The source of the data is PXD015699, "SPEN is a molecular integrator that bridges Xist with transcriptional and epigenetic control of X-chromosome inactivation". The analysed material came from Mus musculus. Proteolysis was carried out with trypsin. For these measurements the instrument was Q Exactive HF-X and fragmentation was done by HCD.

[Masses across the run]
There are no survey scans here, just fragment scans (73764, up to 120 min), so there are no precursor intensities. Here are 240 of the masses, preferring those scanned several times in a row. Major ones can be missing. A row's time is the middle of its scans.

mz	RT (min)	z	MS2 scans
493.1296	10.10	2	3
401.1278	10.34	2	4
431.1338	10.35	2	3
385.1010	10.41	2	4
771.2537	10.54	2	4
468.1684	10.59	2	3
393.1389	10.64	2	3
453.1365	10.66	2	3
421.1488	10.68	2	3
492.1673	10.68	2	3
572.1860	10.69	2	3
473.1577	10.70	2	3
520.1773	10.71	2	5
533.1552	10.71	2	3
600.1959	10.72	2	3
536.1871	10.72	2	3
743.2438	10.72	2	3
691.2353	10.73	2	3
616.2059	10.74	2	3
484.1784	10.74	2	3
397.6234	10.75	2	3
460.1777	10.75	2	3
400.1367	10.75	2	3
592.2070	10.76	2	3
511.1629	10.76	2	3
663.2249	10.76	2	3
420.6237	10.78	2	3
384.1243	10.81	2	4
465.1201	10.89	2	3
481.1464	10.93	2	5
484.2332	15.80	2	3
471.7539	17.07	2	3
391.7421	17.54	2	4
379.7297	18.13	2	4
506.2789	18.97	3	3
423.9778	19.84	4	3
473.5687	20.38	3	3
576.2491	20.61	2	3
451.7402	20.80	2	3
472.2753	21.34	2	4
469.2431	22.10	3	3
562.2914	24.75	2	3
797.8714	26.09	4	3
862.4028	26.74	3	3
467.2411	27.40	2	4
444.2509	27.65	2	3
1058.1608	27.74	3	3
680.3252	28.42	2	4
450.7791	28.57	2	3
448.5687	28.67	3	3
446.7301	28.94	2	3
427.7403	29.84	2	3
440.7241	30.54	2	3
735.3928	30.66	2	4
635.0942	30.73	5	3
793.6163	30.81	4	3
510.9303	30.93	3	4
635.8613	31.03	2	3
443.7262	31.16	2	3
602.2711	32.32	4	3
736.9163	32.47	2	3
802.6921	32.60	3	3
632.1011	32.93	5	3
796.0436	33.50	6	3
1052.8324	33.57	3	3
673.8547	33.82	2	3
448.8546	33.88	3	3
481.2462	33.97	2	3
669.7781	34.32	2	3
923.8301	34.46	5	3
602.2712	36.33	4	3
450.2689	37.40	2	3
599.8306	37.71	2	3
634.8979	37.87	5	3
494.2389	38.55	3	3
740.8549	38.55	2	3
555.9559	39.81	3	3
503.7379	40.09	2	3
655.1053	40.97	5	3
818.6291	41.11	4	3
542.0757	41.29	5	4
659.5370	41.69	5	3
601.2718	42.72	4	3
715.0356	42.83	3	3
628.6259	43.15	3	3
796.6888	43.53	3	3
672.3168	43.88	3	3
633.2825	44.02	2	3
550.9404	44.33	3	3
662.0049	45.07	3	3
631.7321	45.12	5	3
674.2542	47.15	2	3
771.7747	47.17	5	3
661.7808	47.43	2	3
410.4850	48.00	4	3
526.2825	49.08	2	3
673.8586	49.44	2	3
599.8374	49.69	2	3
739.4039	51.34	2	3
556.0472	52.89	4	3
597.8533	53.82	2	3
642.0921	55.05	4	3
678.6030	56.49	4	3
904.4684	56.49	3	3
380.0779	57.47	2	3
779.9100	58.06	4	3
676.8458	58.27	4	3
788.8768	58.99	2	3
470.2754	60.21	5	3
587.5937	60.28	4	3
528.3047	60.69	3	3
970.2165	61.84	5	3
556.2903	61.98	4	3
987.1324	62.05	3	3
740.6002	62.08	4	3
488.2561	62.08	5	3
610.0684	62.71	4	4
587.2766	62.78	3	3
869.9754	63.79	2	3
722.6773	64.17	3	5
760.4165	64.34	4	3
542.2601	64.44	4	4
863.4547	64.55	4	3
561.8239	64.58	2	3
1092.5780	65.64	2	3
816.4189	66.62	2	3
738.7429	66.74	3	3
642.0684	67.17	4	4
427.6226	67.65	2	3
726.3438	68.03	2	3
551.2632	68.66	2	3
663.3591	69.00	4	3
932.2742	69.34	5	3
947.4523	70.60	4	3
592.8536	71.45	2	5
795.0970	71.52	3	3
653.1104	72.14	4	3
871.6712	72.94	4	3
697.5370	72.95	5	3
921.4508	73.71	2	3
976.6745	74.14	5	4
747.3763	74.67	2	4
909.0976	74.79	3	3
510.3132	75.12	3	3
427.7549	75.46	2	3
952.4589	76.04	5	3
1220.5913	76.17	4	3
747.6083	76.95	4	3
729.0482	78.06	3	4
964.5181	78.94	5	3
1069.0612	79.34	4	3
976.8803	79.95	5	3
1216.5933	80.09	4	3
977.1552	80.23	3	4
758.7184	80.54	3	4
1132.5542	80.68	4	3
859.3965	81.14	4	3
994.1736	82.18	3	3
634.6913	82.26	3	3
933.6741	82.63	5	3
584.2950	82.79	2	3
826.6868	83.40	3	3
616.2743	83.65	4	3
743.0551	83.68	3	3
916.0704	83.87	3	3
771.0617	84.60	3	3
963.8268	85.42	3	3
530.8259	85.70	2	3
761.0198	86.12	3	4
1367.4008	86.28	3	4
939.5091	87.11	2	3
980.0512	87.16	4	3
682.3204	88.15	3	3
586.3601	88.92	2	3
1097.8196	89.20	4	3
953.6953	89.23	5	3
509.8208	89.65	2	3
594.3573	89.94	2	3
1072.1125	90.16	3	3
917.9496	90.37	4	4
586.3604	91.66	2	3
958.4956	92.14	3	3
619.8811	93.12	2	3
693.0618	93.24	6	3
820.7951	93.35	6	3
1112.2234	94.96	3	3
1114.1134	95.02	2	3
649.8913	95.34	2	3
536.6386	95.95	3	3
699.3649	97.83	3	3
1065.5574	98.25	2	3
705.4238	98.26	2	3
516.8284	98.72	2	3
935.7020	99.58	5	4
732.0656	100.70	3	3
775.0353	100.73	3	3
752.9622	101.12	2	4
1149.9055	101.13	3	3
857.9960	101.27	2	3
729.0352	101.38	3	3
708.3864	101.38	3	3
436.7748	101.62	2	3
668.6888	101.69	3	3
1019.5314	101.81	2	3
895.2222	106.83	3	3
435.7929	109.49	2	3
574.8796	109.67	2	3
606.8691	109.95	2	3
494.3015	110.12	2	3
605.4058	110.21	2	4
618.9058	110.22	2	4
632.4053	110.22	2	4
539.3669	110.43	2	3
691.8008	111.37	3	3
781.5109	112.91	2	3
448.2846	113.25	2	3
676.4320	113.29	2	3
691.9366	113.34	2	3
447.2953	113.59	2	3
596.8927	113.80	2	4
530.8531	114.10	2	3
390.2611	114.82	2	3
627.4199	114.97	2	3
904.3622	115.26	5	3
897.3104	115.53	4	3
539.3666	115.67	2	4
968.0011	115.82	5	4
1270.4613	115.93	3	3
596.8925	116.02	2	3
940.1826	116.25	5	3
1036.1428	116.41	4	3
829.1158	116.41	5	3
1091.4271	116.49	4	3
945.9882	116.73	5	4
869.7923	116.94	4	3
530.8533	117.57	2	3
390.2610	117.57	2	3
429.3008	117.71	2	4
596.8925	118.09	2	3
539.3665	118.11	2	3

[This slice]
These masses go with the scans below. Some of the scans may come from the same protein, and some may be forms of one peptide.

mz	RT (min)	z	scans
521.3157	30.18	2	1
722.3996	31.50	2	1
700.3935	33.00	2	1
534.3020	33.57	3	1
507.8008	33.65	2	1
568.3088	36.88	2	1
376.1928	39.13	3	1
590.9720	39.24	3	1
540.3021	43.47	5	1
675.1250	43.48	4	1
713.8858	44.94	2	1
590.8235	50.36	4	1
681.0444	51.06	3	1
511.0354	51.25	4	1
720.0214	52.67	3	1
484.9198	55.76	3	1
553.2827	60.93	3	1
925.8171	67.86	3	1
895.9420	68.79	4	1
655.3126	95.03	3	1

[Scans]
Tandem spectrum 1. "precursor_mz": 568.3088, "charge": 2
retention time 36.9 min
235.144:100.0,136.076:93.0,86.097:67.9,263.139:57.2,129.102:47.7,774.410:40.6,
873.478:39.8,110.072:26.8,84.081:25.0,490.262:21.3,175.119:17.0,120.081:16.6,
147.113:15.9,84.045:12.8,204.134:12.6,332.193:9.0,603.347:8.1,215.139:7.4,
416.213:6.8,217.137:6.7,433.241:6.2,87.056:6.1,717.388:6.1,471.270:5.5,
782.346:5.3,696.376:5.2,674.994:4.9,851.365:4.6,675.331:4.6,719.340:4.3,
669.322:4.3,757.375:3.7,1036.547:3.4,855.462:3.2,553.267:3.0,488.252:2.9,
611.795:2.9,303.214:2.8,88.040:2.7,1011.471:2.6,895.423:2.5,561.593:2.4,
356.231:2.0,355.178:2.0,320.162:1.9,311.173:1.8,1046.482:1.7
ID: VYVGNLGTGAGK (high, 99%)
Annotated peaks:
235.144:100.0 [a2],136.076:93.0 [Imm-Y],86.097:67.9 [Imm-L/I],263.139:57.2 [b2],129.102:47.7 [y1-H2O],774.410:40.6 [y9],
873.478:39.8 [y10],110.072:26.8 [?],84.081:25.0 [Imm-K-NH3],490.262:21.3 [y6],175.119:17.0 [?],120.081:16.6 [?],
147.113:15.9 [y1],84.045:12.8 [?],204.134:12.6 [y2],332.193:9.0 [y4],603.347:8.1 [y7],215.139:7.4 [?],
416.213:6.8 [y5-NH3],217.137:6.7 [?],433.241:6.2 [y5],87.056:6.1 [Imm-N],717.388:6.1 [y8],471.270:5.5 [?],
782.346:5.3 [?],696.376:5.2 [?],674.994:4.9 [?],851.365:4.6 [?],675.331:4.6 [?],719.340:4.3 [?],
669.322:4.3 [?],757.375:3.7 [?],1036.547:3.4 [y11],855.462:3.2 [y10-H2O],553.267:3.0 [?],488.252:2.9 [?],
611.795:2.9 [?],303.214:2.8 [?],88.040:2.7 [?],1011.471:2.6 [?],895.423:2.5 [?],561.593:2.4 [?],
356.231:2.0 [?],355.178:2.0 [?],320.162:1.9 [int YVG],311.173:1.8 [?],1046.482:1.7 [?]

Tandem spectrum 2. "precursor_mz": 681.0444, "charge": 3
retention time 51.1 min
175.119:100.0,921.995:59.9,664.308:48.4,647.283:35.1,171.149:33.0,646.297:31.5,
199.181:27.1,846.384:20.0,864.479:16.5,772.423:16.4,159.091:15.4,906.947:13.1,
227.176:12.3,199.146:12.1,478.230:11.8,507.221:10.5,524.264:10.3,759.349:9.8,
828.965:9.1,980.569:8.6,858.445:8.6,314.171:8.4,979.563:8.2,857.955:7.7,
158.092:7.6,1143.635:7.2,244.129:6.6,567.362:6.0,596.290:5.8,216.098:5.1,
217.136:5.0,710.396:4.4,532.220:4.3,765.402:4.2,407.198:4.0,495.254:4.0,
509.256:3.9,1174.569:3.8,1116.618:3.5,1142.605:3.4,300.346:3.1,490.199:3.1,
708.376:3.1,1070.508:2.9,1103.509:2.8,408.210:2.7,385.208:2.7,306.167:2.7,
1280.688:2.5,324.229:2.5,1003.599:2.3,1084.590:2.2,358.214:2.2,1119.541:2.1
ID: VVDALNQGLPRIPYRDSK (fairly high, 90%)
Annotated peaks:
175.119:100.0 [?],921.995:59.9 [y16^2+],664.308:48.4 [?],647.283:35.1 [?],171.149:33.0 [a2],646.297:31.5 [?],
199.181:27.1 [?],846.384:20.0 [?],864.479:16.5 [y15^2+],772.423:16.4 [y13^2+],159.091:15.4 [?],906.947:13.1 [?],
227.176:12.3 [?],199.146:12.1 [b2],478.230:11.8 [?],507.221:10.5 [?],524.264:10.3 [?],759.349:9.8 [?],
828.965:9.1 [y14^2+],980.569:8.6 [?],858.445:8.6 [?],314.171:8.4 [b3],979.563:8.2 [?],857.955:7.7 [?],
158.092:7.6 [?],1143.635:7.2 [?],244.129:6.6 [?],567.362:6.0 [?],596.290:5.8 [?],216.098:5.1 [?],
217.136:5.0 [?],710.396:4.4 [?],532.220:4.3 [?],765.402:4.2 [?],407.198:4.0 [?],495.254:4.0 [?],
509.256:3.9 [?],1174.569:3.8 [?],1116.618:3.5 [?],1142.605:3.4 [?],300.346:3.1 [?],490.199:3.1 [?],
708.376:3.1 [?],1070.508:2.9 [?],1103.509:2.8 [?],408.210:2.7 [?],385.208:2.7 [b4],306.167:2.7 [?],
1280.688:2.5 [?],324.229:2.5 [?],1003.599:2.3 [?],1084.590:2.2 [?],358.214:2.2 [?],1119.541:2.1 [?]
Likely co-fragmented peptide: LKEALNSLSQLSYSTSSSK, charge 3, m/z 681.69; its peaks: 408.21 y4; 509.26 y5; 596.29 y6; 759.35 y7; 846.38 y8

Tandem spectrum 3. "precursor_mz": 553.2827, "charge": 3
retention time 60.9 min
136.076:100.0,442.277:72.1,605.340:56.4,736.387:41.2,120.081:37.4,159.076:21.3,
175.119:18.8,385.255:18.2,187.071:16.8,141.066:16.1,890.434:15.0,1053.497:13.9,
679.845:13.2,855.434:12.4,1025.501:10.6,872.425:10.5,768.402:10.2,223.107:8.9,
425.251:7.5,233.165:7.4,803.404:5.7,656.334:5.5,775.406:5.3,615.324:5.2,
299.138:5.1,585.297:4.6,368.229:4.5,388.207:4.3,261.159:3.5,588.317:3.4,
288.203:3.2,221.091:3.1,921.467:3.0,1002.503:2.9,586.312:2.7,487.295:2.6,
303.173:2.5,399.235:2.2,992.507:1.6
ID: GELERAFSYYGPLR (high, 99%)
Annotated peaks:
136.076:100.0 [Imm-Y],442.277:72.1 [y4],605.340:56.4 [y5],736.387:41.2 [y12^2+],120.081:37.4 [Imm-F],159.076:21.3 [a2],
175.119:18.8 [y1],385.255:18.2 [y3],187.071:16.8 [b2],141.066:16.1 [?],890.434:15.0 [b8],1053.497:13.9 [b9],
679.845:13.2 [y11^2+],855.434:12.4 [y7],1025.501:10.6 [a9],872.425:10.5 [b8-H2O],768.402:10.2 [y6],223.107:8.9 [?],
425.251:7.5 [y4-NH3],233.165:7.4 [?],803.404:5.7 [b7],656.334:5.5 [b6],775.406:5.3 [a7],615.324:5.2 [y10^2+],
299.138:5.1 [?],585.297:4.6 [b5],368.229:4.5 [y3-NH3],388.207:4.3 [?],261.159:3.5 [?],588.317:3.4 [y5-NH3],
288.203:3.2 [y2],221.091:3.1 [int YG],921.467:3.0 [?],1002.503:2.9 [y8],586.312:2.7 [?],487.295:2.6 [?],
303.173:2.5 [y5^2+],399.235:2.2 [int LER],992.507:1.6 [?]

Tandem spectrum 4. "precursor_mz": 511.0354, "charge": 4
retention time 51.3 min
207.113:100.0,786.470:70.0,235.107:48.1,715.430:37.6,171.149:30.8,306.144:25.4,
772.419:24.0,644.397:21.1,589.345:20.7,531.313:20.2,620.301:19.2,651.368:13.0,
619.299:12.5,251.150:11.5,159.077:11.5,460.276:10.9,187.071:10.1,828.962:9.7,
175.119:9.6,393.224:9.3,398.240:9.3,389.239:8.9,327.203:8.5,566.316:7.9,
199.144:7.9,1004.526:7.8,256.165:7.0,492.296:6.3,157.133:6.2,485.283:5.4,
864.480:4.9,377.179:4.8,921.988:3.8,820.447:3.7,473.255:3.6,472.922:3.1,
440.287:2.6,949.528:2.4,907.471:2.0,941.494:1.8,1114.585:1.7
Same neutral mass as scan 2, in a different charge state and at about the same time. The peaks in common include scan 2's b2, y13^2+, y14^2+, y15^2+ and y16^2+.
ID: VVDALNQGLPRIPYRDSK (fairly high, 90%)
Annotated peaks:
207.113:100.0 [?],786.470:70.0 [?],235.107:48.1 [?],715.430:37.6 [?],171.149:30.8 [a2],306.144:25.4 [?],
772.419:24.0 [y13^2+],644.397:21.1 [?],589.345:20.7 [?],531.313:20.2 [?],620.301:19.2 [?],651.368:13.0 [y11^2+],
619.299:12.5 [?],251.150:11.5 [?],159.077:11.5 [?],460.276:10.9 [?],187.071:10.1 [?],828.962:9.7 [y14^2+],
175.119:9.6 [?],393.224:9.3 [?],398.240:9.3 [?],389.239:8.9 [?],327.203:8.5 [?],566.316:7.9 [y9^2+],
199.144:7.9 [b2],1004.526:7.8 [?],256.165:7.0 [?],492.296:6.3 [?],157.133:6.2 [?],485.283:5.4 [?],
864.480:4.9 [y15^2+],377.179:4.8 [?],921.988:3.8 [y16^2+],820.447:3.7 [y14-NH3^2+],473.255:3.6 [?],472.922:3.1 [?],
440.287:2.6 [?],949.528:2.4 [?],907.471:2.0 [?],941.494:1.8 [?],1114.585:1.7 [?]
Likely co-fragmented peptide: AYAALAALEK, charge 2, m/z 510.79; its peaks: 235.11 b2; 306.14 b3; 377.18 b4; 389.24 y3; 460.28 y4; 531.31 y5; 644.40 y6; 715.43 y7; 786.47 y8; 949.53 y9

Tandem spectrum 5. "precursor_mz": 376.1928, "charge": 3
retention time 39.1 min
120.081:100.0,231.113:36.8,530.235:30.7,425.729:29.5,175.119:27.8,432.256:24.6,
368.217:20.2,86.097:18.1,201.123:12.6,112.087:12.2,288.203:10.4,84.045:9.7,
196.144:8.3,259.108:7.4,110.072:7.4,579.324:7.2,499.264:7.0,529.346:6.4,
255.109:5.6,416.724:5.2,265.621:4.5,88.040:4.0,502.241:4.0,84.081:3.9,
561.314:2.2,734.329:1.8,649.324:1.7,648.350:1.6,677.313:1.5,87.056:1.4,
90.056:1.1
ID: EFDRFGSIR (high, 99%)
Annotated peaks:
120.081:100.0 [Imm-F],231.113:36.8 [?],530.235:30.7 [b4-H2O],425.729:29.5 [y7^2+],175.119:27.8 [y1],432.256:24.6 [y4],
368.217:20.2 [y6^2+],86.097:18.1 [Imm-L/I],201.123:12.6 [int SI],112.087:12.2 [Imm-R-NH3],288.203:10.4 [y2],84.045:9.7 [Imm-E-H2O],
196.144:8.3 [?],259.108:7.4 [b2-H2O],110.072:7.4 [?],579.324:7.2 [y5],499.264:7.0 [y8^2+],529.346:6.4 [?],
255.109:5.6 [?],416.724:5.2 [y7-H2O^2+],265.621:4.5 [b4-H2O^2+],88.040:4.0 [Imm-D],502.241:4.0 [?],84.081:3.9 [?],
561.314:2.2 [y5-H2O],734.329:1.8 [b6-H2O],649.324:1.7 [?],648.350:1.6 [?],677.313:1.5 [?],87.056:1.4 [?],
90.056:1.1 [?]

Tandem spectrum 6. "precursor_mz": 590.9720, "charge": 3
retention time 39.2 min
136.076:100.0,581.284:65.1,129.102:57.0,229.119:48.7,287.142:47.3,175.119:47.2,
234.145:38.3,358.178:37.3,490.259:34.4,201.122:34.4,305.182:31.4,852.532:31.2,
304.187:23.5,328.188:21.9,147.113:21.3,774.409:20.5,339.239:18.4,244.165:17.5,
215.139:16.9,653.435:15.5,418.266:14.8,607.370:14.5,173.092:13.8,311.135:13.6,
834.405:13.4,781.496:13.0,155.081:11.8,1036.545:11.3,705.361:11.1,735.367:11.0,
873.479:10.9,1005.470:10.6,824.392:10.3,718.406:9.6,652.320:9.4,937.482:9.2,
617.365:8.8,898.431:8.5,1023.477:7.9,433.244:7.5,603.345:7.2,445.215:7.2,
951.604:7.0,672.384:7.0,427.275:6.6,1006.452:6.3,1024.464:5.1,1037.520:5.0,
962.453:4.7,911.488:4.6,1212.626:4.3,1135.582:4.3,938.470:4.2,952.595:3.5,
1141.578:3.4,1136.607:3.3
Against scan 1, the neutral mass is about 635.29 Da heavier. Shared peaks include that scan's y1, y5, y6, y7, y9, y10 and y11. Moved by the same mass: that scan's b2 to 898.43 (b8 here).
ID: YGGETKVYVGNLGTGAGK (fairly high, 90%)
Annotated peaks:
136.076:100.0 [Imm-Y],581.284:65.1 [?],129.102:57.0 [y1-H2O],229.119:48.7 [?],287.142:47.3 [?],175.119:47.2 [?],
234.145:38.3 [?],358.178:37.3 [?],490.259:34.4 [y6],201.122:34.4 [?],305.182:31.4 [?],852.532:31.2 [?],
304.187:23.5 [?],328.188:21.9 [?],147.113:21.3 [y1],774.409:20.5 [y9],339.239:18.4 [?],244.165:17.5 [?],
215.139:16.9 [?],653.435:15.5 [?],418.266:14.8 [?],607.370:14.5 [?],173.092:13.8 [?],311.135:13.6 [?],
834.405:13.4 [?],781.496:13.0 [?],155.081:11.8 [?],1036.545:11.3 [y11],705.361:11.1 [?],735.367:11.0 [b7],
873.479:10.9 [y10],1005.470:10.6 [?],824.392:10.3 [?],718.406:9.6 [?],652.320:9.4 [?],937.482:9.2 [?],
617.365:8.8 [?],898.431:8.5 [b8],1023.477:7.9 [?],433.244:7.5 [y5],603.345:7.2 [y7],445.215:7.2 [?],
951.604:7.0 [?],672.384:7.0 [?],427.275:6.6 [?],1006.452:6.3 [?],1024.464:5.1 [?],1037.520:5.0 [?],
962.453:4.7 [?],911.488:4.6 [?],1212.626:4.3 [?],1135.582:4.3 [?],938.470:4.2 [?],952.595:3.5 [?],
1141.578:3.4 [?],1136.607:3.3 [?]
Likely co-fragmented peptide: DLVAQAPLKPK, charge 2, m/z 590.36; its peaks: 229.12 b2; 244.17 y2; 328.19 b3; 653.44 y6; 781.50 y7; 852.53 y8; 951.60 y9

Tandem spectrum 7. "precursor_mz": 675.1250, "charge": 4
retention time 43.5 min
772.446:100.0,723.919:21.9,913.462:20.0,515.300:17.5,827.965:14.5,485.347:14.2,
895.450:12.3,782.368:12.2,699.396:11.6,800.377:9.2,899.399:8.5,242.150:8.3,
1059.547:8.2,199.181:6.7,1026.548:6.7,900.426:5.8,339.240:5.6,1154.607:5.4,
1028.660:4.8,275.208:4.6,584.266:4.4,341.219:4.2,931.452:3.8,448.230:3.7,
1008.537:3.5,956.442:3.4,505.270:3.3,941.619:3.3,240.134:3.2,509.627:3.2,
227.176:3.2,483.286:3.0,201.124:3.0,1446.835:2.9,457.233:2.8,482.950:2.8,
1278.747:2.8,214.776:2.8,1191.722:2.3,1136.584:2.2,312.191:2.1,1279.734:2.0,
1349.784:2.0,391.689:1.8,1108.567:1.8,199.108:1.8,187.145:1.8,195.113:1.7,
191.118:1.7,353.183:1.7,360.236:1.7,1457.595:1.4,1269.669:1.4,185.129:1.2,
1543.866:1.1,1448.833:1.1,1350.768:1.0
ID: EKENTPTILQPPASYSGTVAKPLKK (high, 99%)
Annotated peaks:
772.446:100.0 [y15^2+],723.919:21.9 [y14^2+],913.462:20.0 [b8],515.300:17.5 [y15^3+],827.965:14.5 [y16-NH3^2+],485.347:14.2 [y4],
895.450:12.3 [b8-H2O],782.368:12.2 [b7-H2O],699.396:11.6 [?],800.377:9.2 [b7],899.399:8.5 [?],242.150:8.3 [int LQ],
1059.547:8.2 [?],199.181:6.7 [int IL-CO],1026.548:6.7 [b9],900.426:5.8 [?],339.240:5.6 [int KPL],1154.607:5.4 [b10],
1028.660:4.8 [y10],275.208:4.6 [y2],584.266:4.4 [b5-H2O],341.219:4.2 [?],931.452:3.8 [?],448.230:3.7 [b8-H2O^2+],
1008.537:3.5 [b9-H2O],956.442:3.4 [?],505.270:3.3 [b9-NH3^2+],941.619:3.3 [y9],240.134:3.2 [b2-H2O],509.627:3.2 [?],
227.176:3.2 [int IL],483.286:3.0 [y14^3+ isotope],201.124:3.0 [int TV],1446.835:2.9 [y14],457.233:2.8 [b8^2+],482.950:2.8 [y14^3+],
1278.747:2.8 [y12],214.776:2.8 [?],1191.722:2.3 [y11],1136.584:2.2 [b10-H2O],312.191:2.1 [int PTI],1279.734:2.0 [?],
1349.784:2.0 [y13],391.689:1.8 [b7-H2O^2+],1108.567:1.8 [?],199.108:1.8 [int TP],187.145:1.8 [?],195.113:1.7 [int PP],
191.118:1.7 [?],353.183:1.7 [int PPAS],360.236:1.7 [?],1457.595:1.4 [?],1269.669:1.4 [?],185.129:1.2 [?],
1543.866:1.1 [y15],1448.833:1.1 [?],1350.768:1.0 [?]

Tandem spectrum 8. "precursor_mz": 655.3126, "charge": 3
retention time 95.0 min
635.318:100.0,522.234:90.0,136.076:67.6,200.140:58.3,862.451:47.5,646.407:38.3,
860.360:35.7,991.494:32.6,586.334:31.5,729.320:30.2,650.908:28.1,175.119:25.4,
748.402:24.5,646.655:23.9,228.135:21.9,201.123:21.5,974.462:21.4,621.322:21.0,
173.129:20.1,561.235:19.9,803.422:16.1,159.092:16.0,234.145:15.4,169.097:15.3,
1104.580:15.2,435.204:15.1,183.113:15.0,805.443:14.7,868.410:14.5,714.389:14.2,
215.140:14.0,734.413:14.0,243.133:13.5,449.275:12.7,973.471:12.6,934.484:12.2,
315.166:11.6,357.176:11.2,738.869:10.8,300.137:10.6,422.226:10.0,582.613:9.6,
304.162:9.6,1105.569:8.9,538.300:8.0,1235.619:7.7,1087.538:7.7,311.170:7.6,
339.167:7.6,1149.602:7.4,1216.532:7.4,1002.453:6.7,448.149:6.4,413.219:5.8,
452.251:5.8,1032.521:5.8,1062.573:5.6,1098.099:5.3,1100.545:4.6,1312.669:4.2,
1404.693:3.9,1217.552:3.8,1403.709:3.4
ID: LSNMDPAMLENLLSMER (high, 99%)
Annotated peaks:
635.318:100.0 [y5],522.234:90.0 [y4],136.076:67.6 [?],200.140:58.3 [?],862.451:47.5 [y7],646.407:38.3 [?],
860.360:35.7 [b8],991.494:32.6 [y8],586.334:31.5 [?],729.320:30.2 [b7],650.908:28.1 [?],175.119:25.4 [y1],
748.402:24.5 [y6],646.655:23.9 [?],228.135:21.9 [?],201.123:21.5 [b2],974.462:21.4 [y8-NH3],621.322:21.0 [?],
173.129:20.1 [a2],561.235:19.9 [b5],803.422:16.1 [?],159.092:16.0 [?],234.145:15.4 [?],169.097:15.3 [int PA],
1104.580:15.2 [y9],435.204:15.1 [y3],183.113:15.0 [b2-H2O],805.443:14.7 [?],868.410:14.5 [?],714.389:14.2 [?],
215.140:14.0 [int LE-CO],734.413:14.0 [?],243.133:13.5 [int LE],449.275:12.7 [?],973.471:12.6 [y8-H2O],934.484:12.2 [?],
315.166:11.6 [b3],357.176:11.2 [int LEN],738.869:10.8 [?],300.137:10.6 [int PAM],422.226:10.0 [?],582.613:9.6 [?],
304.162:9.6 [y2],1105.569:8.9 [?],538.300:8.0 [?],1235.619:7.7 [y10],1087.538:7.7 [y9-NH3],311.170:7.6 [?],
339.167:7.6 [int LEN-H2O],1149.602:7.4 [?],1216.532:7.4 [b11],1002.453:6.7 [?],448.149:6.4 [int SNMD],413.219:5.8 [int PAML],
452.251:5.8 [?],1032.521:5.8 [?],1062.573:5.6 [?],1098.099:5.3 [?],1100.545:4.6 [?],1312.669:4.2 [?],
1404.693:3.9 [?],1217.552:3.8 [?],1403.709:3.4 [y12]
Likely co-fragmented peptide: NLQSLITLMEYYSKEALGDSKSK, charge 4, m/z 655.34; its peaks: 228.14 b2; 234.15 y2; 449.28 y4; 621.32 y6; 805.44 y8; 934.48 y9; 1062.57 y10; 1312.67 y12

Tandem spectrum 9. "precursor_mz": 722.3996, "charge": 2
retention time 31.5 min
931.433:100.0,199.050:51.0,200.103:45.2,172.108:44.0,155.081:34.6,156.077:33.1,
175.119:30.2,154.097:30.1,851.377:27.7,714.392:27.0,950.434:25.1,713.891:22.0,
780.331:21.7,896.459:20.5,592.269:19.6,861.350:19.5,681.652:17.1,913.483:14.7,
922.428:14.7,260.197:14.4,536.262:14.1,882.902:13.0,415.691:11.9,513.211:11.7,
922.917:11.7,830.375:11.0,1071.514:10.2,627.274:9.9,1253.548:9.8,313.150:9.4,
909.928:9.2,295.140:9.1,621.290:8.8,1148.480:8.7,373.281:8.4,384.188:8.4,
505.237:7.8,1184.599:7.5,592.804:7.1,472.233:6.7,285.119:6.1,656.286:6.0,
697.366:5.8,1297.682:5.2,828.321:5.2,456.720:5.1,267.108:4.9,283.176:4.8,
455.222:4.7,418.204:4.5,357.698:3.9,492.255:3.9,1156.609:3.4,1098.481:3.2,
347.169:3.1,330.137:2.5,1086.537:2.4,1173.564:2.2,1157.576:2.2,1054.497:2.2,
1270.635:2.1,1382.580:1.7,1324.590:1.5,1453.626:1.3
ID: QRESSNQIQLLK (fairly high, 90%)
Annotated peaks:
931.433:100.0 [?],199.050:51.0 [?],200.103:45.2 [?],172.108:44.0 [?],155.081:34.6 [?],156.077:33.1 [?],
175.119:30.2 [?],154.097:30.1 [?],851.377:27.7 [?],714.392:27.0 [precursor-NH3^2+ isotope],950.434:25.1 [?],713.891:22.0 [precursor-NH3^2+],
780.331:21.7 [?],896.459:20.5 [?],592.269:19.6 [?],861.350:19.5 [?],681.652:17.1 [?],913.483:14.7 [?],
922.428:14.7 [?],260.197:14.4 [y2],536.262:14.1 [b9^2+],882.902:13.0 [?],415.691:11.9 [b7^2+],513.211:11.7 [?],
922.917:11.7 [?],830.375:11.0 [b7],1071.514:10.2 [b9],627.274:9.9 [?],1253.548:9.8 [?],313.150:9.4 [?],
909.928:9.2 [?],295.140:9.1 [?],621.290:8.8 [?],1148.480:8.7 [?],373.281:8.4 [y3],384.188:8.4 [?],
505.237:7.8 [?],1184.599:7.5 [b10],592.804:7.1 [b10^2+],472.233:6.7 [b8^2+],285.119:6.1 [?],656.286:6.0 [?],
697.366:5.8 [?],1297.682:5.2 [b11],828.321:5.2 [?],456.720:5.1 [?],267.108:4.9 [?],283.176:4.8 [?],
455.222:4.7 [?],418.204:4.5 [?],357.698:3.9 [?],492.255:3.9 [?],1156.609:3.4 [a10],1098.481:3.2 [?],
347.169:3.1 [?],330.137:2.5 [?],1086.537:2.4 [?],1173.564:2.2 [?],1157.576:2.2 [?],1054.497:2.2 [b9-NH3],
1270.635:2.1 [?],1382.580:1.7 [?],1324.590:1.5 [?],1453.626:1.3 [?]

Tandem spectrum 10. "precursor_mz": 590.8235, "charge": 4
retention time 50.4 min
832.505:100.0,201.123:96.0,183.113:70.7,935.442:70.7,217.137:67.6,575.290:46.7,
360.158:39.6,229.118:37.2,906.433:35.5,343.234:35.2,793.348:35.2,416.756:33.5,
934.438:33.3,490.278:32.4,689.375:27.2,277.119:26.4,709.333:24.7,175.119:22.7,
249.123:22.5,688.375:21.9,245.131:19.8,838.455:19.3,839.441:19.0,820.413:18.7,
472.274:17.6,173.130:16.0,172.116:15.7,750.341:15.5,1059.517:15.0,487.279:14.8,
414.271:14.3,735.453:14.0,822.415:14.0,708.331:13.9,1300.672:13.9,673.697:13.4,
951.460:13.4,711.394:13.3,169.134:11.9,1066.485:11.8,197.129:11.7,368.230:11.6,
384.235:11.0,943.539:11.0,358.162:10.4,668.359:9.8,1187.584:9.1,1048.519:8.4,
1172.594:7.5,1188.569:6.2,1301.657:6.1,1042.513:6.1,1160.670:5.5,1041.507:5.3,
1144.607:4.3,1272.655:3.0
ID: EVINRPFTNESLQPHALAPVK (fairly high, 90%)
Annotated peaks:
832.505:100.0 [y8],201.123:96.0 [a2],183.113:70.7 [?],935.442:70.7 [?],217.137:67.6 [?],575.290:46.7 [?],
360.158:39.6 [?],229.118:37.2 [b2],906.433:35.5 [?],343.234:35.2 [y3],793.348:35.2 [?],416.756:33.5 [y8^2+],
934.438:33.3 [?],490.278:32.4 [int PHALA],689.375:27.2 [?],277.119:26.4 [?],709.333:24.7 [?],175.119:22.7 [?],
249.123:22.5 [?],688.375:21.9 [?],245.131:19.8 [?],838.455:19.3 [b7-H2O],839.441:19.0 [b7-NH3],820.413:18.7 [?],
472.274:17.6 [y9-NH3^2+],173.130:16.0 [?],172.116:15.7 [?],750.341:15.5 [?],1059.517:15.0 [?],487.279:14.8 [?],
414.271:14.3 [y4],735.453:14.0 [y7],822.415:14.0 [?],708.331:13.9 [?],1300.672:13.9 [?],673.697:13.4 [y18^3+],
951.460:13.4 [?],711.394:13.3 [y19^3+],169.134:11.9 [?],1066.485:11.8 [?],197.129:11.7 [?],368.230:11.6 [y7^2+],
384.235:11.0 [int INR],943.539:11.0 [y9-NH3],358.162:10.4 [?],668.359:9.8 [?],1187.584:9.1 [?],1048.519:8.4 [?],
1172.594:7.5 [?],1188.569:6.2 [?],1301.657:6.1 [?],1042.513:6.1 [?],1160.670:5.5 [y11],1041.507:5.3 [?],
1144.607:4.3 [?],1272.655:3.0 [?]
Likely co-fragmented peptide: MIDMLAANSGR, charge 2, m/z 589.79; its peaks: 175.12 y1; 245.13 b2; 360.16 b3; 575.29 y6; 688.38 y7; 934.44 y9

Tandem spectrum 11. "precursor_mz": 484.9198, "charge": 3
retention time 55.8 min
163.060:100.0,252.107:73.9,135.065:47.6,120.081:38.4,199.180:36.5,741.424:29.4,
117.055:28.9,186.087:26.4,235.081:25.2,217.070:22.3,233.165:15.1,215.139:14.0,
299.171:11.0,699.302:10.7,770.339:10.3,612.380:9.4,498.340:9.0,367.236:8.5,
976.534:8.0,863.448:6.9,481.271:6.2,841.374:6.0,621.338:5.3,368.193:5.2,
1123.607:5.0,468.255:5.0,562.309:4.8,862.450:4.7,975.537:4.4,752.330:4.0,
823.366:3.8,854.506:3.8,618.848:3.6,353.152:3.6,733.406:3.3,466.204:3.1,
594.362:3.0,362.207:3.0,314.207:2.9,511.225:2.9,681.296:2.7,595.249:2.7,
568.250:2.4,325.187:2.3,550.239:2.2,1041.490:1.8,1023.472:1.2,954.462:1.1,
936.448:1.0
ID: ANLLSLAASQHSGPS (high, 99%)
Annotated peaks:
163.060:100.0 [?],252.107:73.9 [?],135.065:47.6 [?],120.081:38.4 [?],199.180:36.5 [?],741.424:29.4 [?],
117.055:28.9 [?],186.087:26.4 [b2],235.081:25.2 [?],217.070:22.3 [?],233.165:15.1 [?],215.139:14.0 [?],
299.171:11.0 [b3],699.302:10.7 [y7],770.339:10.3 [y8],612.380:9.4 [b6],498.340:9.0 [?],367.236:8.5 [?],
976.534:8.0 [?],863.448:6.9 [?],481.271:6.2 [b5-H2O],841.374:6.0 [y9],621.338:5.3 [?],368.193:5.2 [?],
1123.607:5.0 [?],468.255:5.0 [?],562.309:4.8 [?],862.450:4.7 [?],975.537:4.4 [?],752.330:4.0 [y8-H2O],
823.366:3.8 [y9-H2O],854.506:3.8 [?],618.848:3.6 [?],353.152:3.6 [?],733.406:3.3 [?],466.204:3.1 [y5-H2O],
594.362:3.0 [b6-H2O],362.207:3.0 [?],314.207:2.9 [?],511.225:2.9 [?],681.296:2.7 [y7-H2O],595.249:2.7 [y6-NH3],
568.250:2.4 [?],325.187:2.3 [?],550.239:2.2 [?],1041.490:1.8 [y11],1023.472:1.2 [y11-H2O],954.462:1.1 [y10],
936.448:1.0 [y10-H2O]

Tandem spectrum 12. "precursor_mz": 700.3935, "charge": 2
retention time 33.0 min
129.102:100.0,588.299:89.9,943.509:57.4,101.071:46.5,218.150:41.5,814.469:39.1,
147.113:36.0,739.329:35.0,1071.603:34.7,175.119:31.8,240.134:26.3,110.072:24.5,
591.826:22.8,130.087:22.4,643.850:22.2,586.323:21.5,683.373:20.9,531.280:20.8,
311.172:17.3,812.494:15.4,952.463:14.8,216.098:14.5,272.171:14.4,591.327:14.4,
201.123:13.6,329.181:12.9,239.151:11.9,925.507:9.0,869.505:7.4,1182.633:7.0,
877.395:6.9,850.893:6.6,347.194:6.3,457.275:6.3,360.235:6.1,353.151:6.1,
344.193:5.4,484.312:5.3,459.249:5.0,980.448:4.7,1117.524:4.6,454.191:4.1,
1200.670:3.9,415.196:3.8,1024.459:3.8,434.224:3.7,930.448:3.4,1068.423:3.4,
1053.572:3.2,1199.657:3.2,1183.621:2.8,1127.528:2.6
ID: LSQKELLGPSEAK (high, 99%)
Annotated peaks:
129.102:100.0 [y1-H2O],588.299:89.9 [y6],943.509:57.4 [y9],101.071:46.5 [Imm-Q],218.150:41.5 [y2],814.469:39.1 [y8],
147.113:36.0 [y1],739.329:35.0 [?],1071.603:34.7 [y10],175.119:31.8 [?],240.134:26.3 [?],110.072:24.5 [?],
591.826:22.8 [b11^2+],130.087:22.4 [y1-NH3],643.850:22.2 [y12^2+],586.323:21.5 [b5],683.373:20.9 [y7-H2O],531.280:20.8 [y5],
311.172:17.3 [b3-H2O],812.494:15.4 [b7],952.463:14.8 [?],216.098:14.5 [int SQ],272.171:14.4 [?],591.327:14.4 [y11-H2O^2+],
201.123:13.6 [b2],329.181:12.9 [b3],239.151:11.9 [?],925.507:9.0 [y9-H2O],869.505:7.4 [b8],1182.633:7.0 [b11],
877.395:6.9 [?],850.893:6.6 [?],347.194:6.3 [y3],457.275:6.3 [b4],360.235:6.1 [?],353.151:6.1 [?],
344.193:5.4 [int SQK],484.312:5.3 [int KELL],459.249:5.0 [?],980.448:4.7 [?],1117.524:4.6 [?],454.191:4.1 [?],
1200.670:3.9 [y11 isotope],415.196:3.8 [?],1024.459:3.8 [?],434.224:3.7 [y4],930.448:3.4 [?],1068.423:3.4 [?],
1053.572:3.2 [?],1199.657:3.2 [y11],1183.621:2.8 [?],1127.528:2.6 [?]

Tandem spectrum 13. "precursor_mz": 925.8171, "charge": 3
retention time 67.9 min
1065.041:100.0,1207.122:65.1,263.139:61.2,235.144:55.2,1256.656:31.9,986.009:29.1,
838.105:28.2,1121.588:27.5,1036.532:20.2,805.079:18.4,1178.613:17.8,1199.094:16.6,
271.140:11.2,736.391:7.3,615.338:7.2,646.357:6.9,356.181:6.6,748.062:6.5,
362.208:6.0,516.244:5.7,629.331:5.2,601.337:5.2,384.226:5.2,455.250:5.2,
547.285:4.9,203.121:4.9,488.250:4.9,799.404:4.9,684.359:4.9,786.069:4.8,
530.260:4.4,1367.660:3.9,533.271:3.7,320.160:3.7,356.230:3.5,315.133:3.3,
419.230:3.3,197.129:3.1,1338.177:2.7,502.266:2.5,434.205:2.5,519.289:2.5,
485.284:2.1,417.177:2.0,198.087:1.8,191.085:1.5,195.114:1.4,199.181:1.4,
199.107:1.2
ID: VYVGNLGTGAGKGELERAFSYYGPLR at M+1 (fairly high, 90%)
Annotated peaks:
1065.041:100.0 [y20^2+],1207.122:65.1 [y23^2+],263.139:61.2 [b2],235.144:55.2 [a2],1256.656:31.9 [y24^2+],986.009:29.1 [y18^2+],
838.105:28.2 [y24^3+],1121.588:27.5 [y21^2+],1036.532:20.2 [y19^2+],805.079:18.4 [y23^3+],1178.613:17.8 [y22^2+],1199.094:16.6 [?],
271.140:11.2 [int VGN],736.391:7.3 [y12^2+],615.338:7.2 [?],646.357:6.9 [b6],356.181:6.6 [?],748.062:6.5 [?],
362.208:6.0 [b3],516.244:5.7 [b5-NH3],629.331:5.2 [b6-NH3],601.337:5.2 [?],384.226:5.2 [int VGNL],455.250:5.2 [?],
547.285:4.9 [?],203.121:4.9 [?],488.250:4.9 [?],799.404:4.9 [?],684.359:4.9 [?],786.069:4.8 [?],
530.260:4.4 [?],1367.660:3.9 [?],533.271:3.7 [b5],320.160:3.7 [int YVG],356.230:3.5 [?],315.133:3.3 [?],
419.230:3.3 [b4],197.129:3.1 [?],1338.177:2.7 [y25^2+],502.266:2.5 [?],434.205:2.5 [int YVGN],519.289:2.5 [?],
485.284:2.1 [?],417.177:2.0 [?],198.087:1.8 [?],191.085:1.5 [?],195.114:1.4 [?],199.181:1.4 [?],
199.107:1.2 [?]

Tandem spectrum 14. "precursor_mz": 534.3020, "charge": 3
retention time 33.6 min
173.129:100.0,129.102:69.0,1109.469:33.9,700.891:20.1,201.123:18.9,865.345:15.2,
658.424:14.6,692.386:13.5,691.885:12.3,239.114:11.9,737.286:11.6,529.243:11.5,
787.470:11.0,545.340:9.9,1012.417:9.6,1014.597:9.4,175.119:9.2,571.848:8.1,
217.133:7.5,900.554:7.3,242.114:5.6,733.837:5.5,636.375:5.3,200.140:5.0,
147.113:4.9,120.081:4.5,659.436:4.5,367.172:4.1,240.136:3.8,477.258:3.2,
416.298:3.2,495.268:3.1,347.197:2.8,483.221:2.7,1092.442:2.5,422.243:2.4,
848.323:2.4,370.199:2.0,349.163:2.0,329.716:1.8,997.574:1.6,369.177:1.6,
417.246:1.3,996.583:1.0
ID: TVEEKNLEIERLK (high, 99%)
Annotated peaks:
173.129:100.0 [a2],129.102:69.0 [y1-H2O],1109.469:33.9 [?],700.891:20.1 [y11^2+],201.123:18.9 [b2],865.345:15.2 [?],
658.424:14.6 [y5],692.386:13.5 [y11-H2O^2+ isotope],691.885:12.3 [y11-H2O^2+],239.114:11.9 [?],737.286:11.6 [?],529.243:11.5 [?],
787.470:11.0 [y6],545.340:9.9 [y4],1012.417:9.6 [?],1014.597:9.4 [y8],175.119:9.2 [?],571.848:8.1 [y9^2+],
217.133:7.5 [?],900.554:7.3 [y7],242.114:5.6 [?],733.837:5.5 [?],636.375:5.3 [y10^2+],200.140:5.0 [y3-NH3^2+],
147.113:4.9 [y1],120.081:4.5 [?],659.436:4.5 [?],367.172:4.1 [?],240.136:3.8 [?],477.258:3.2 [?],
416.298:3.2 [y3],495.268:3.1 [?],347.197:2.8 [?],483.221:2.7 [?],1092.442:2.5 [?],422.243:2.4 [?],
848.323:2.4 [?],370.199:2.0 [?],349.163:2.0 [?],329.716:1.8 [y5^2+],997.574:1.6 [y8-NH3],369.177:1.6 [?],
417.246:1.3 [?],996.583:1.0 [y8-H2O]

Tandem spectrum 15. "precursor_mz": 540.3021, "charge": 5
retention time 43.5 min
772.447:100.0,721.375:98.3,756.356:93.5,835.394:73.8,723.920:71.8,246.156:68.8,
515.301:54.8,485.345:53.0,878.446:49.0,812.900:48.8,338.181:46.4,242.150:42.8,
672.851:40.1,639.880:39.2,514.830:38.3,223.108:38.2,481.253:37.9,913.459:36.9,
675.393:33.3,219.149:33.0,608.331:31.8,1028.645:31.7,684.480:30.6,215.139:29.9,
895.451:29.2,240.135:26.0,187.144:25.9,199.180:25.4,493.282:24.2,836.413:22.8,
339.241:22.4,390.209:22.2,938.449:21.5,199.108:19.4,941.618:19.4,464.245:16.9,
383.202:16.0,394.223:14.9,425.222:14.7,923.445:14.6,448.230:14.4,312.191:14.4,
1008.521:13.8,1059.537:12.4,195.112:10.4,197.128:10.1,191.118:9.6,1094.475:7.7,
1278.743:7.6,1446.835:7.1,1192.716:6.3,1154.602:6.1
Same neutral mass as scan 7, at another charge and at about the same time. Shared peaks include that scan's y4, y9, y10, y12, y14, y14^2+, y15^2+ and y15^3+.
ID: EKENTPTILQPPASYSGTVAKPLKK (fairly high, 90%)
Annotated peaks:
772.447:100.0 [y15^2+],721.375:98.3 [?],756.356:93.5 [?],835.394:73.8 [?],723.920:71.8 [y14^2+],246.156:68.8 [?],
515.301:54.8 [y15^3+],485.345:53.0 [y4],878.446:49.0 [?],812.900:48.8 [?],338.181:46.4 [?],242.150:42.8 [?],
672.851:40.1 [?],639.880:39.2 [y12^2+],514.830:38.3 [y10^2+],223.108:38.2 [?],481.253:37.9 [?],913.459:36.9 [b8],
675.393:33.3 [y13^2+],219.149:33.0 [?],608.331:31.8 [?],1028.645:31.7 [y10],684.480:30.6 [y6],215.139:29.9 [?],
895.451:29.2 [b8-H2O],240.135:26.0 [b2-H2O],187.144:25.9 [?],199.180:25.4 [?],493.282:24.2 [?],836.413:22.8 [?],
339.241:22.4 [int KPL],390.209:22.2 [?],938.449:21.5 [?],199.108:19.4 [?],941.618:19.4 [y9],464.245:16.9 [?],
383.202:16.0 [?],394.223:14.9 [?],425.222:14.7 [?],923.445:14.6 [?],448.230:14.4 [b8-H2O^2+],312.191:14.4 [int PTI],
1008.521:13.8 [?],1059.537:12.4 [?],195.112:10.4 [?],197.128:10.1 [?],191.118:9.6 [?],1094.475:7.7 [?],
1278.743:7.6 [y12],1446.835:7.1 [y14],1192.716:6.3 [?],1154.602:6.1 [b10]

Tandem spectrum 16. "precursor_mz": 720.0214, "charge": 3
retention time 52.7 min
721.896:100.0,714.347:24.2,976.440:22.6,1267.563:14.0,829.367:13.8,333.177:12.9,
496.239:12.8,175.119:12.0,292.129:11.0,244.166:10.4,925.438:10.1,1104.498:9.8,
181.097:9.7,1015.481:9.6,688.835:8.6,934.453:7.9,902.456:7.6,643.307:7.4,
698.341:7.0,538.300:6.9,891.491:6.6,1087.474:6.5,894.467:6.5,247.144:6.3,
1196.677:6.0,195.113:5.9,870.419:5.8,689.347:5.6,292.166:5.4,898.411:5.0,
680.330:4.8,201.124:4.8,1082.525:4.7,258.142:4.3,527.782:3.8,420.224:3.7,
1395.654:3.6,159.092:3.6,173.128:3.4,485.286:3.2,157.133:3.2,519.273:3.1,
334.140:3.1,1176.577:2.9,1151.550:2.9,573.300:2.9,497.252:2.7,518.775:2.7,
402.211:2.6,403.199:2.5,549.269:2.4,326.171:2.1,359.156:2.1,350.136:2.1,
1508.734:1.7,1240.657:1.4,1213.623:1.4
ID: KYQETLKYQFDAFYGEK (high, 99%)
Annotated peaks:
721.896:100.0 [?],714.347:24.2 [y6],976.440:22.6 [y8],1267.563:14.0 [y10],829.367:13.8 [y7],333.177:12.9 [y3],
496.239:12.8 [y4],175.119:12.0 [?],292.129:11.0 [int YQ],244.166:10.4 [?],925.438:10.1 [y15-NH3^2+],1104.498:9.8 [y9],
181.097:9.7 [?],1015.481:9.6 [y16^2+],688.835:8.6 [?],934.453:7.9 [?],902.456:7.6 [?],643.307:7.4 [y5],
698.341:7.0 [y11^2+],538.300:6.9 [?],891.491:6.6 [b7],1087.474:6.5 [y9-NH3],894.467:6.5 [?],247.144:6.3 [?],
1196.677:6.0 [?],195.113:5.9 [?],870.419:5.8 [?],689.347:5.6 [?],292.166:5.4 [b2],898.411:5.0 [?],
680.330:4.8 [?],201.124:4.8 [?],1082.525:4.7 [?],258.142:4.3 [y2-H2O],527.782:3.8 [b8^2+],420.224:3.7 [b3],
1395.654:3.6 [y11],159.092:3.6 [?],173.128:3.4 [?],485.286:3.2 [?],157.133:3.2 [?],519.273:3.1 [b8-NH3^2+],
334.140:3.1 [int FDA],1176.577:2.9 [?],1151.550:2.9 [?],573.300:2.9 [?],497.252:2.7 [?],518.775:2.7 [b8-H2O^2+],
402.211:2.6 [b3-H2O],403.199:2.5 [b3-NH3],549.269:2.4 [b4],326.171:2.1 [?],359.156:2.1 [int QET],350.136:2.1 [int YGE],
1508.734:1.7 [y12],1240.657:1.4 [?],1213.623:1.4 [?]

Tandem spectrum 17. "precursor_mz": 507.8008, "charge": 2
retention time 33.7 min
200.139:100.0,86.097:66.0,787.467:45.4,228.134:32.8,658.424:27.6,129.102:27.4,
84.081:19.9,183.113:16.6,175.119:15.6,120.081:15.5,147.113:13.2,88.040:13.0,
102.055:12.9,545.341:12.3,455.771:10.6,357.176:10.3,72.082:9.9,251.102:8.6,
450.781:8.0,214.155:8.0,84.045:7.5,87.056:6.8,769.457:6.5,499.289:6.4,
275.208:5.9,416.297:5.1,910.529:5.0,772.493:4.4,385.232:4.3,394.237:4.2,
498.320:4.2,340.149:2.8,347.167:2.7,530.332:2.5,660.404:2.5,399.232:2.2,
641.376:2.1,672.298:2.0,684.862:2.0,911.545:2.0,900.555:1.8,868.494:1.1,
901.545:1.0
Against scan 14, the neutral mass is about 586.30 Da lighter. Recurring here: that scan's y1, y3, y4, y5, y6 and y7.
ID: NLEIERLK (high, 99%)
Annotated peaks:
200.139:100.0 [a2],86.097:66.0 [Imm-L/I],787.467:45.4 [y6],228.134:32.8 [b2],658.424:27.6 [y5],129.102:27.4 [y1-H2O],
84.081:19.9 [Imm-K-NH3],183.113:16.6 [?],175.119:15.6 [?],120.081:15.5 [?],147.113:13.2 [y1],88.040:13.0 [?],
102.055:12.9 [Imm-E],545.341:12.3 [y4],455.771:10.6 [?],357.176:10.3 [b3],72.082:9.9 [?],251.102:8.6 [?],
450.781:8.0 [y7^2+],214.155:8.0 [?],84.045:7.5 [Imm-E-H2O],87.056:6.8 [a1],769.457:6.5 [y6-H2O],499.289:6.4 [precursor-NH3^2+],
275.208:5.9 [?],416.297:5.1 [y3],910.529:5.0 [?],772.493:4.4 [?],385.232:4.3 [y6-H2O^2+],394.237:4.2 [y6^2+],
498.320:4.2 [?],340.149:2.8 [b3-NH3],347.167:2.7 [?],530.332:2.5 [?],660.404:2.5 [?],399.232:2.2 [int IER],
641.376:2.1 [?],672.298:2.0 [?],684.862:2.0 [?],911.545:2.0 [?],900.555:1.8 [y7],868.494:1.1 [b7],
901.545:1.0 [?]

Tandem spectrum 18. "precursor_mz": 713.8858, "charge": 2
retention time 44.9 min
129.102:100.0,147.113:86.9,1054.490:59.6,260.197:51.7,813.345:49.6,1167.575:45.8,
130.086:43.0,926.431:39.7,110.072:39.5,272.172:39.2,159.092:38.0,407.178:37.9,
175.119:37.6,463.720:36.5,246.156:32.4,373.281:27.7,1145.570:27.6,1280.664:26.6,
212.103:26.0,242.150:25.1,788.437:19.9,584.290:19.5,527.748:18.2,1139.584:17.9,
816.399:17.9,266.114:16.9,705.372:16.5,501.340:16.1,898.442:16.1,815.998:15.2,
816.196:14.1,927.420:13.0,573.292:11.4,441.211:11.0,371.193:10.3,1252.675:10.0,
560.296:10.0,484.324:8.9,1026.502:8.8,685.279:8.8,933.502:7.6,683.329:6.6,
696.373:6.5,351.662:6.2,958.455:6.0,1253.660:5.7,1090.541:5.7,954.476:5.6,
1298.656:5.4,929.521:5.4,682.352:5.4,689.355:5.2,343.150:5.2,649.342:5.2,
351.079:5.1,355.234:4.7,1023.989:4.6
Against scan 9, the neutral mass is about 17.03 Da lighter. The peaks in common include scan 9's y2 and y3. Shifted by that mass, divided by the ion's charge: that scan's b7 to 813.35, b7^2+ to 407.18, b8^2+ to 463.72, b9 to 1054.49, b9^2+ to 527.75.
ID: [-17.0265]-QRESSNQIQLLK (high, 99%)
Annotated peaks:
129.102:100.0 [y1-H2O],147.113:86.9 [y1],1054.490:59.6 [b9],260.197:51.7 [y2],813.345:49.6 [b7],1167.575:45.8 [b10],
130.086:43.0 [y1-NH3],926.431:39.7 [b8],110.072:39.5 [?],272.172:39.2 [?],159.092:38.0 [?],407.178:37.9 [b7^2+],
175.119:37.6 [?],463.720:36.5 [b8^2+],246.156:32.4 [?],373.281:27.7 [y3],1145.570:27.6 [?],1280.664:26.6 [b11],
212.103:26.0 [?],242.150:25.1 [int QI],788.437:19.9 [?],584.290:19.5 [b10^2+],527.748:18.2 [b9^2+],1139.584:17.9 [a10],
816.399:17.9 [?],266.114:16.9 [?],705.372:16.5 [precursor-NH3^2+],501.340:16.1 [y4],898.442:16.1 [a8],815.998:15.2 [?],
816.196:14.1 [?],927.420:13.0 [?],573.292:11.4 [?],441.211:11.0 [?],371.193:10.3 [?],1252.675:10.0 [?],
560.296:10.0 [?],484.324:8.9 [?],1026.502:8.8 [a9],685.279:8.8 [?],933.502:7.6 [?],683.329:6.6 [?],
696.373:6.5 [?],351.662:6.2 [?],958.455:6.0 [?],1253.660:5.7 [?],1090.541:5.7 [?],954.476:5.6 [?],
1298.656:5.4 [?],929.521:5.4 [?],682.352:5.4 [?],689.355:5.2 [?],343.150:5.2 [b6^2+],649.342:5.2 [?],
351.079:5.1 [?],355.234:4.7 [int IQL],1023.989:4.6 [?]

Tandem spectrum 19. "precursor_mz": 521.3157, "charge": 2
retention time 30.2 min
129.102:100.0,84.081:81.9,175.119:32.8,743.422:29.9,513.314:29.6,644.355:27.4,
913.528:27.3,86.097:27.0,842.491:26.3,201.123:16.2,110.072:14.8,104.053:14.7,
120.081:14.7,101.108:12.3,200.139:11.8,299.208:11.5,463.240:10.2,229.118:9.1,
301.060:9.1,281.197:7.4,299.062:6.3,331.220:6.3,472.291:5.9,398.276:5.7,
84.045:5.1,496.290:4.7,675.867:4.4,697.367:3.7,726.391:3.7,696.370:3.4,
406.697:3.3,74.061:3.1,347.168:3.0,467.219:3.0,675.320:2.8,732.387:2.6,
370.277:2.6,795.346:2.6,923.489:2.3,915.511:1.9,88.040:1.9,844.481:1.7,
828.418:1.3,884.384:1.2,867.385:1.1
ID: KAVVMPLQR (high, 99%)
Annotated peaks:
129.102:100.0 [?],84.081:81.9 [Imm-K-NH3],175.119:32.8 [y1],743.422:29.9 [y6],513.314:29.6 [y4],644.355:27.4 [y5],
913.528:27.3 [y8],86.097:27.0 [Imm-L/I],842.491:26.3 [y7],201.123:16.2 [?],110.072:14.8 [?],104.053:14.7 [Imm-M],
120.081:14.7 [?],101.108:12.3 [a1],200.139:11.8 [b2],299.208:11.5 [b3],463.240:10.2 [?],229.118:9.1 [?],
301.060:9.1 [?],281.197:7.4 [b3-H2O],299.062:6.3 [?],331.220:6.3 [?],472.291:5.9 [?],398.276:5.7 [b4],
84.045:5.1 [Imm-Q-NH3],496.290:4.7 [y4-NH3],675.867:4.4 [?],697.367:3.7 [?],726.391:3.7 [y6-NH3],696.370:3.4 [?],
406.697:3.3 [?],74.061:3.1 [?],347.168:3.0 [?],467.219:3.0 [?],675.320:2.8 [?],732.387:2.6 [?],
370.277:2.6 [?],795.346:2.6 [?],923.489:2.3 [?],915.511:1.9 [?],88.040:1.9 [?],844.481:1.7 [?],
828.418:1.3 [?],884.384:1.2 [?],867.385:1.1 [?]

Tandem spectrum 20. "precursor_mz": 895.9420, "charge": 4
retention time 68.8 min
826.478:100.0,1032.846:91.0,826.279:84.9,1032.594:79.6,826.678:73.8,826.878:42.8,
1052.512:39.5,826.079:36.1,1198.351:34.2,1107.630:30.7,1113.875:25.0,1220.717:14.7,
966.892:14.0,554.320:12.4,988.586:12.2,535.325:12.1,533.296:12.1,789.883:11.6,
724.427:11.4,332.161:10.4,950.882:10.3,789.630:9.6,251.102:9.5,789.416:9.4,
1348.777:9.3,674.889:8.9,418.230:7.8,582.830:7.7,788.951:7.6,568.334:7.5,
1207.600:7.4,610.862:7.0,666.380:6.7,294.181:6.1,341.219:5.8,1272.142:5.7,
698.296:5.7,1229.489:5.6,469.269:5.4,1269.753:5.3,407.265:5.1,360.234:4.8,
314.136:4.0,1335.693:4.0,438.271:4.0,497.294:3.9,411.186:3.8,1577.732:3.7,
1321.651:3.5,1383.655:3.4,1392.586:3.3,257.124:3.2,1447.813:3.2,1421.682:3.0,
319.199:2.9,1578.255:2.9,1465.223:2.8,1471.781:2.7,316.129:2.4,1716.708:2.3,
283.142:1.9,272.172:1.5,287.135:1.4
ID: LEPSPESEAVEKDEDYWEVQISPELLAHGRK (fairly high, 90%)
Annotated peaks:
826.478:100.0 [?],1032.846:91.0 [?],826.279:84.9 [?],1032.594:79.6 [?],826.678:73.8 [?],826.878:42.8 [?],
1052.512:39.5 [?],826.079:36.1 [?],1198.351:34.2 [?],1107.630:30.7 [y10],1113.875:25.0 [?],1220.717:14.7 [y11],
966.892:14.0 [?],554.320:12.4 [y10^2+],988.586:12.2 [?],535.325:12.1 [?],533.296:12.1 [?],789.883:11.6 [?],
724.427:11.4 [y13^2+],332.161:10.4 [?],950.882:10.3 [?],789.630:9.6 [?],251.102:9.5 [?],789.416:9.4 [?],
1348.777:9.3 [y12],674.889:8.9 [y12^2+],418.230:7.8 [?],582.830:7.7 [?],788.951:7.6 [y14^2+],568.334:7.5 [y5],
1207.600:7.4 [?],610.862:7.0 [y11^2+],666.380:6.7 [y12-NH3^2+],294.181:6.1 [?],341.219:5.8 [?],1272.142:5.7 [?],
698.296:5.7 [?],1229.489:5.6 [?],469.269:5.4 [?],1269.753:5.3 [?],407.265:5.1 [?],360.234:4.8 [y3],
314.136:4.0 [?],1335.693:4.0 [?],438.271:4.0 [?],497.294:3.9 [y4],411.186:3.8 [?],1577.732:3.7 [?],
1321.651:3.5 [?],1383.655:3.4 [?],1392.586:3.3 [?],257.124:3.2 [?],1447.813:3.2 [?],1421.682:3.0 [?],
319.199:2.9 [?],1578.255:2.9 [?],1465.223:2.8 [?],1471.781:2.7 [?],316.129:2.4 [?],1716.708:2.3 [?],
283.142:1.9 [?],272.172:1.5 [?],287.135:1.4 [?]

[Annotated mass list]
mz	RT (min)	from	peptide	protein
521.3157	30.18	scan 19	KAVVMPLQR	Kif22
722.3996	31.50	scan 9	QRESSNQIQLLK	Kif22
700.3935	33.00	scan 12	LSQKELLGPSEAK	Kif22
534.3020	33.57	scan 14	TVEEKNLEIERLK	Kif22
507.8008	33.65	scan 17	NLEIERLK	Kif22
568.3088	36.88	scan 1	VYVGNLGTGAGK	Srsf7
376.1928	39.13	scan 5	EFDRFGSIR	Rbm15b
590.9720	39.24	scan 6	YGGETKVYVGNLGTGAGK	a variant or close relative of Srsf7
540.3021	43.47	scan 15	EKENTPTILQPPASYSGTVAKPLKK	Kif22
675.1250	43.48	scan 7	EKENTPTILQPPASYSGTVAKPLKK	Kif22
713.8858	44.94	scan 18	[-17.0265]-QRESSNQIQLLK	Kif22
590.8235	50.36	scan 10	EVINRPFTNESLQPHALAPVK	Kif22
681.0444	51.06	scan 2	VVDALNQGLPRIPYRDSK	Kif22
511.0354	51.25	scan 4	VVDALNQGLPRIPYRDSK	Kif22
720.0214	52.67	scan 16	KYQETLKYQFDAFYGEK	Kif22
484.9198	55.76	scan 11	ANLLSLAASQHSGPS	Kif22
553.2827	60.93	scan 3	GELERAFSYYGPLR	Srsf7
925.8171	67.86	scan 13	VYVGNLGTGAGKGELERAFSYYGPLR at M+1	Srsf7
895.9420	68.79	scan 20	LEPSPESEAVEKDEDYWEVQISPELLAHGRK	Kif22
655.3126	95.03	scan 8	LSNMDPAMLENLLSMER	Kif22

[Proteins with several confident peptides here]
- Scans 1, 3, 6 and 13: 4 peptides of Serine/arginine-rich splicing factor 7 (Srsf7, Q8BL97) or of its close relatives.
- Scans 2, 4, 7, 8, 9, 10, 11, 12, 14, 15, 16, 17, 18, 19 and 20: 12 peptides of Kinesin-like protein KIF22 (Kif22, Q3V300). These scans cover residues 76-92, 302-319, 362-395, 427-443, 469-481, 501-533, 537-548, 555-585 and 646-660 of its 660 residues.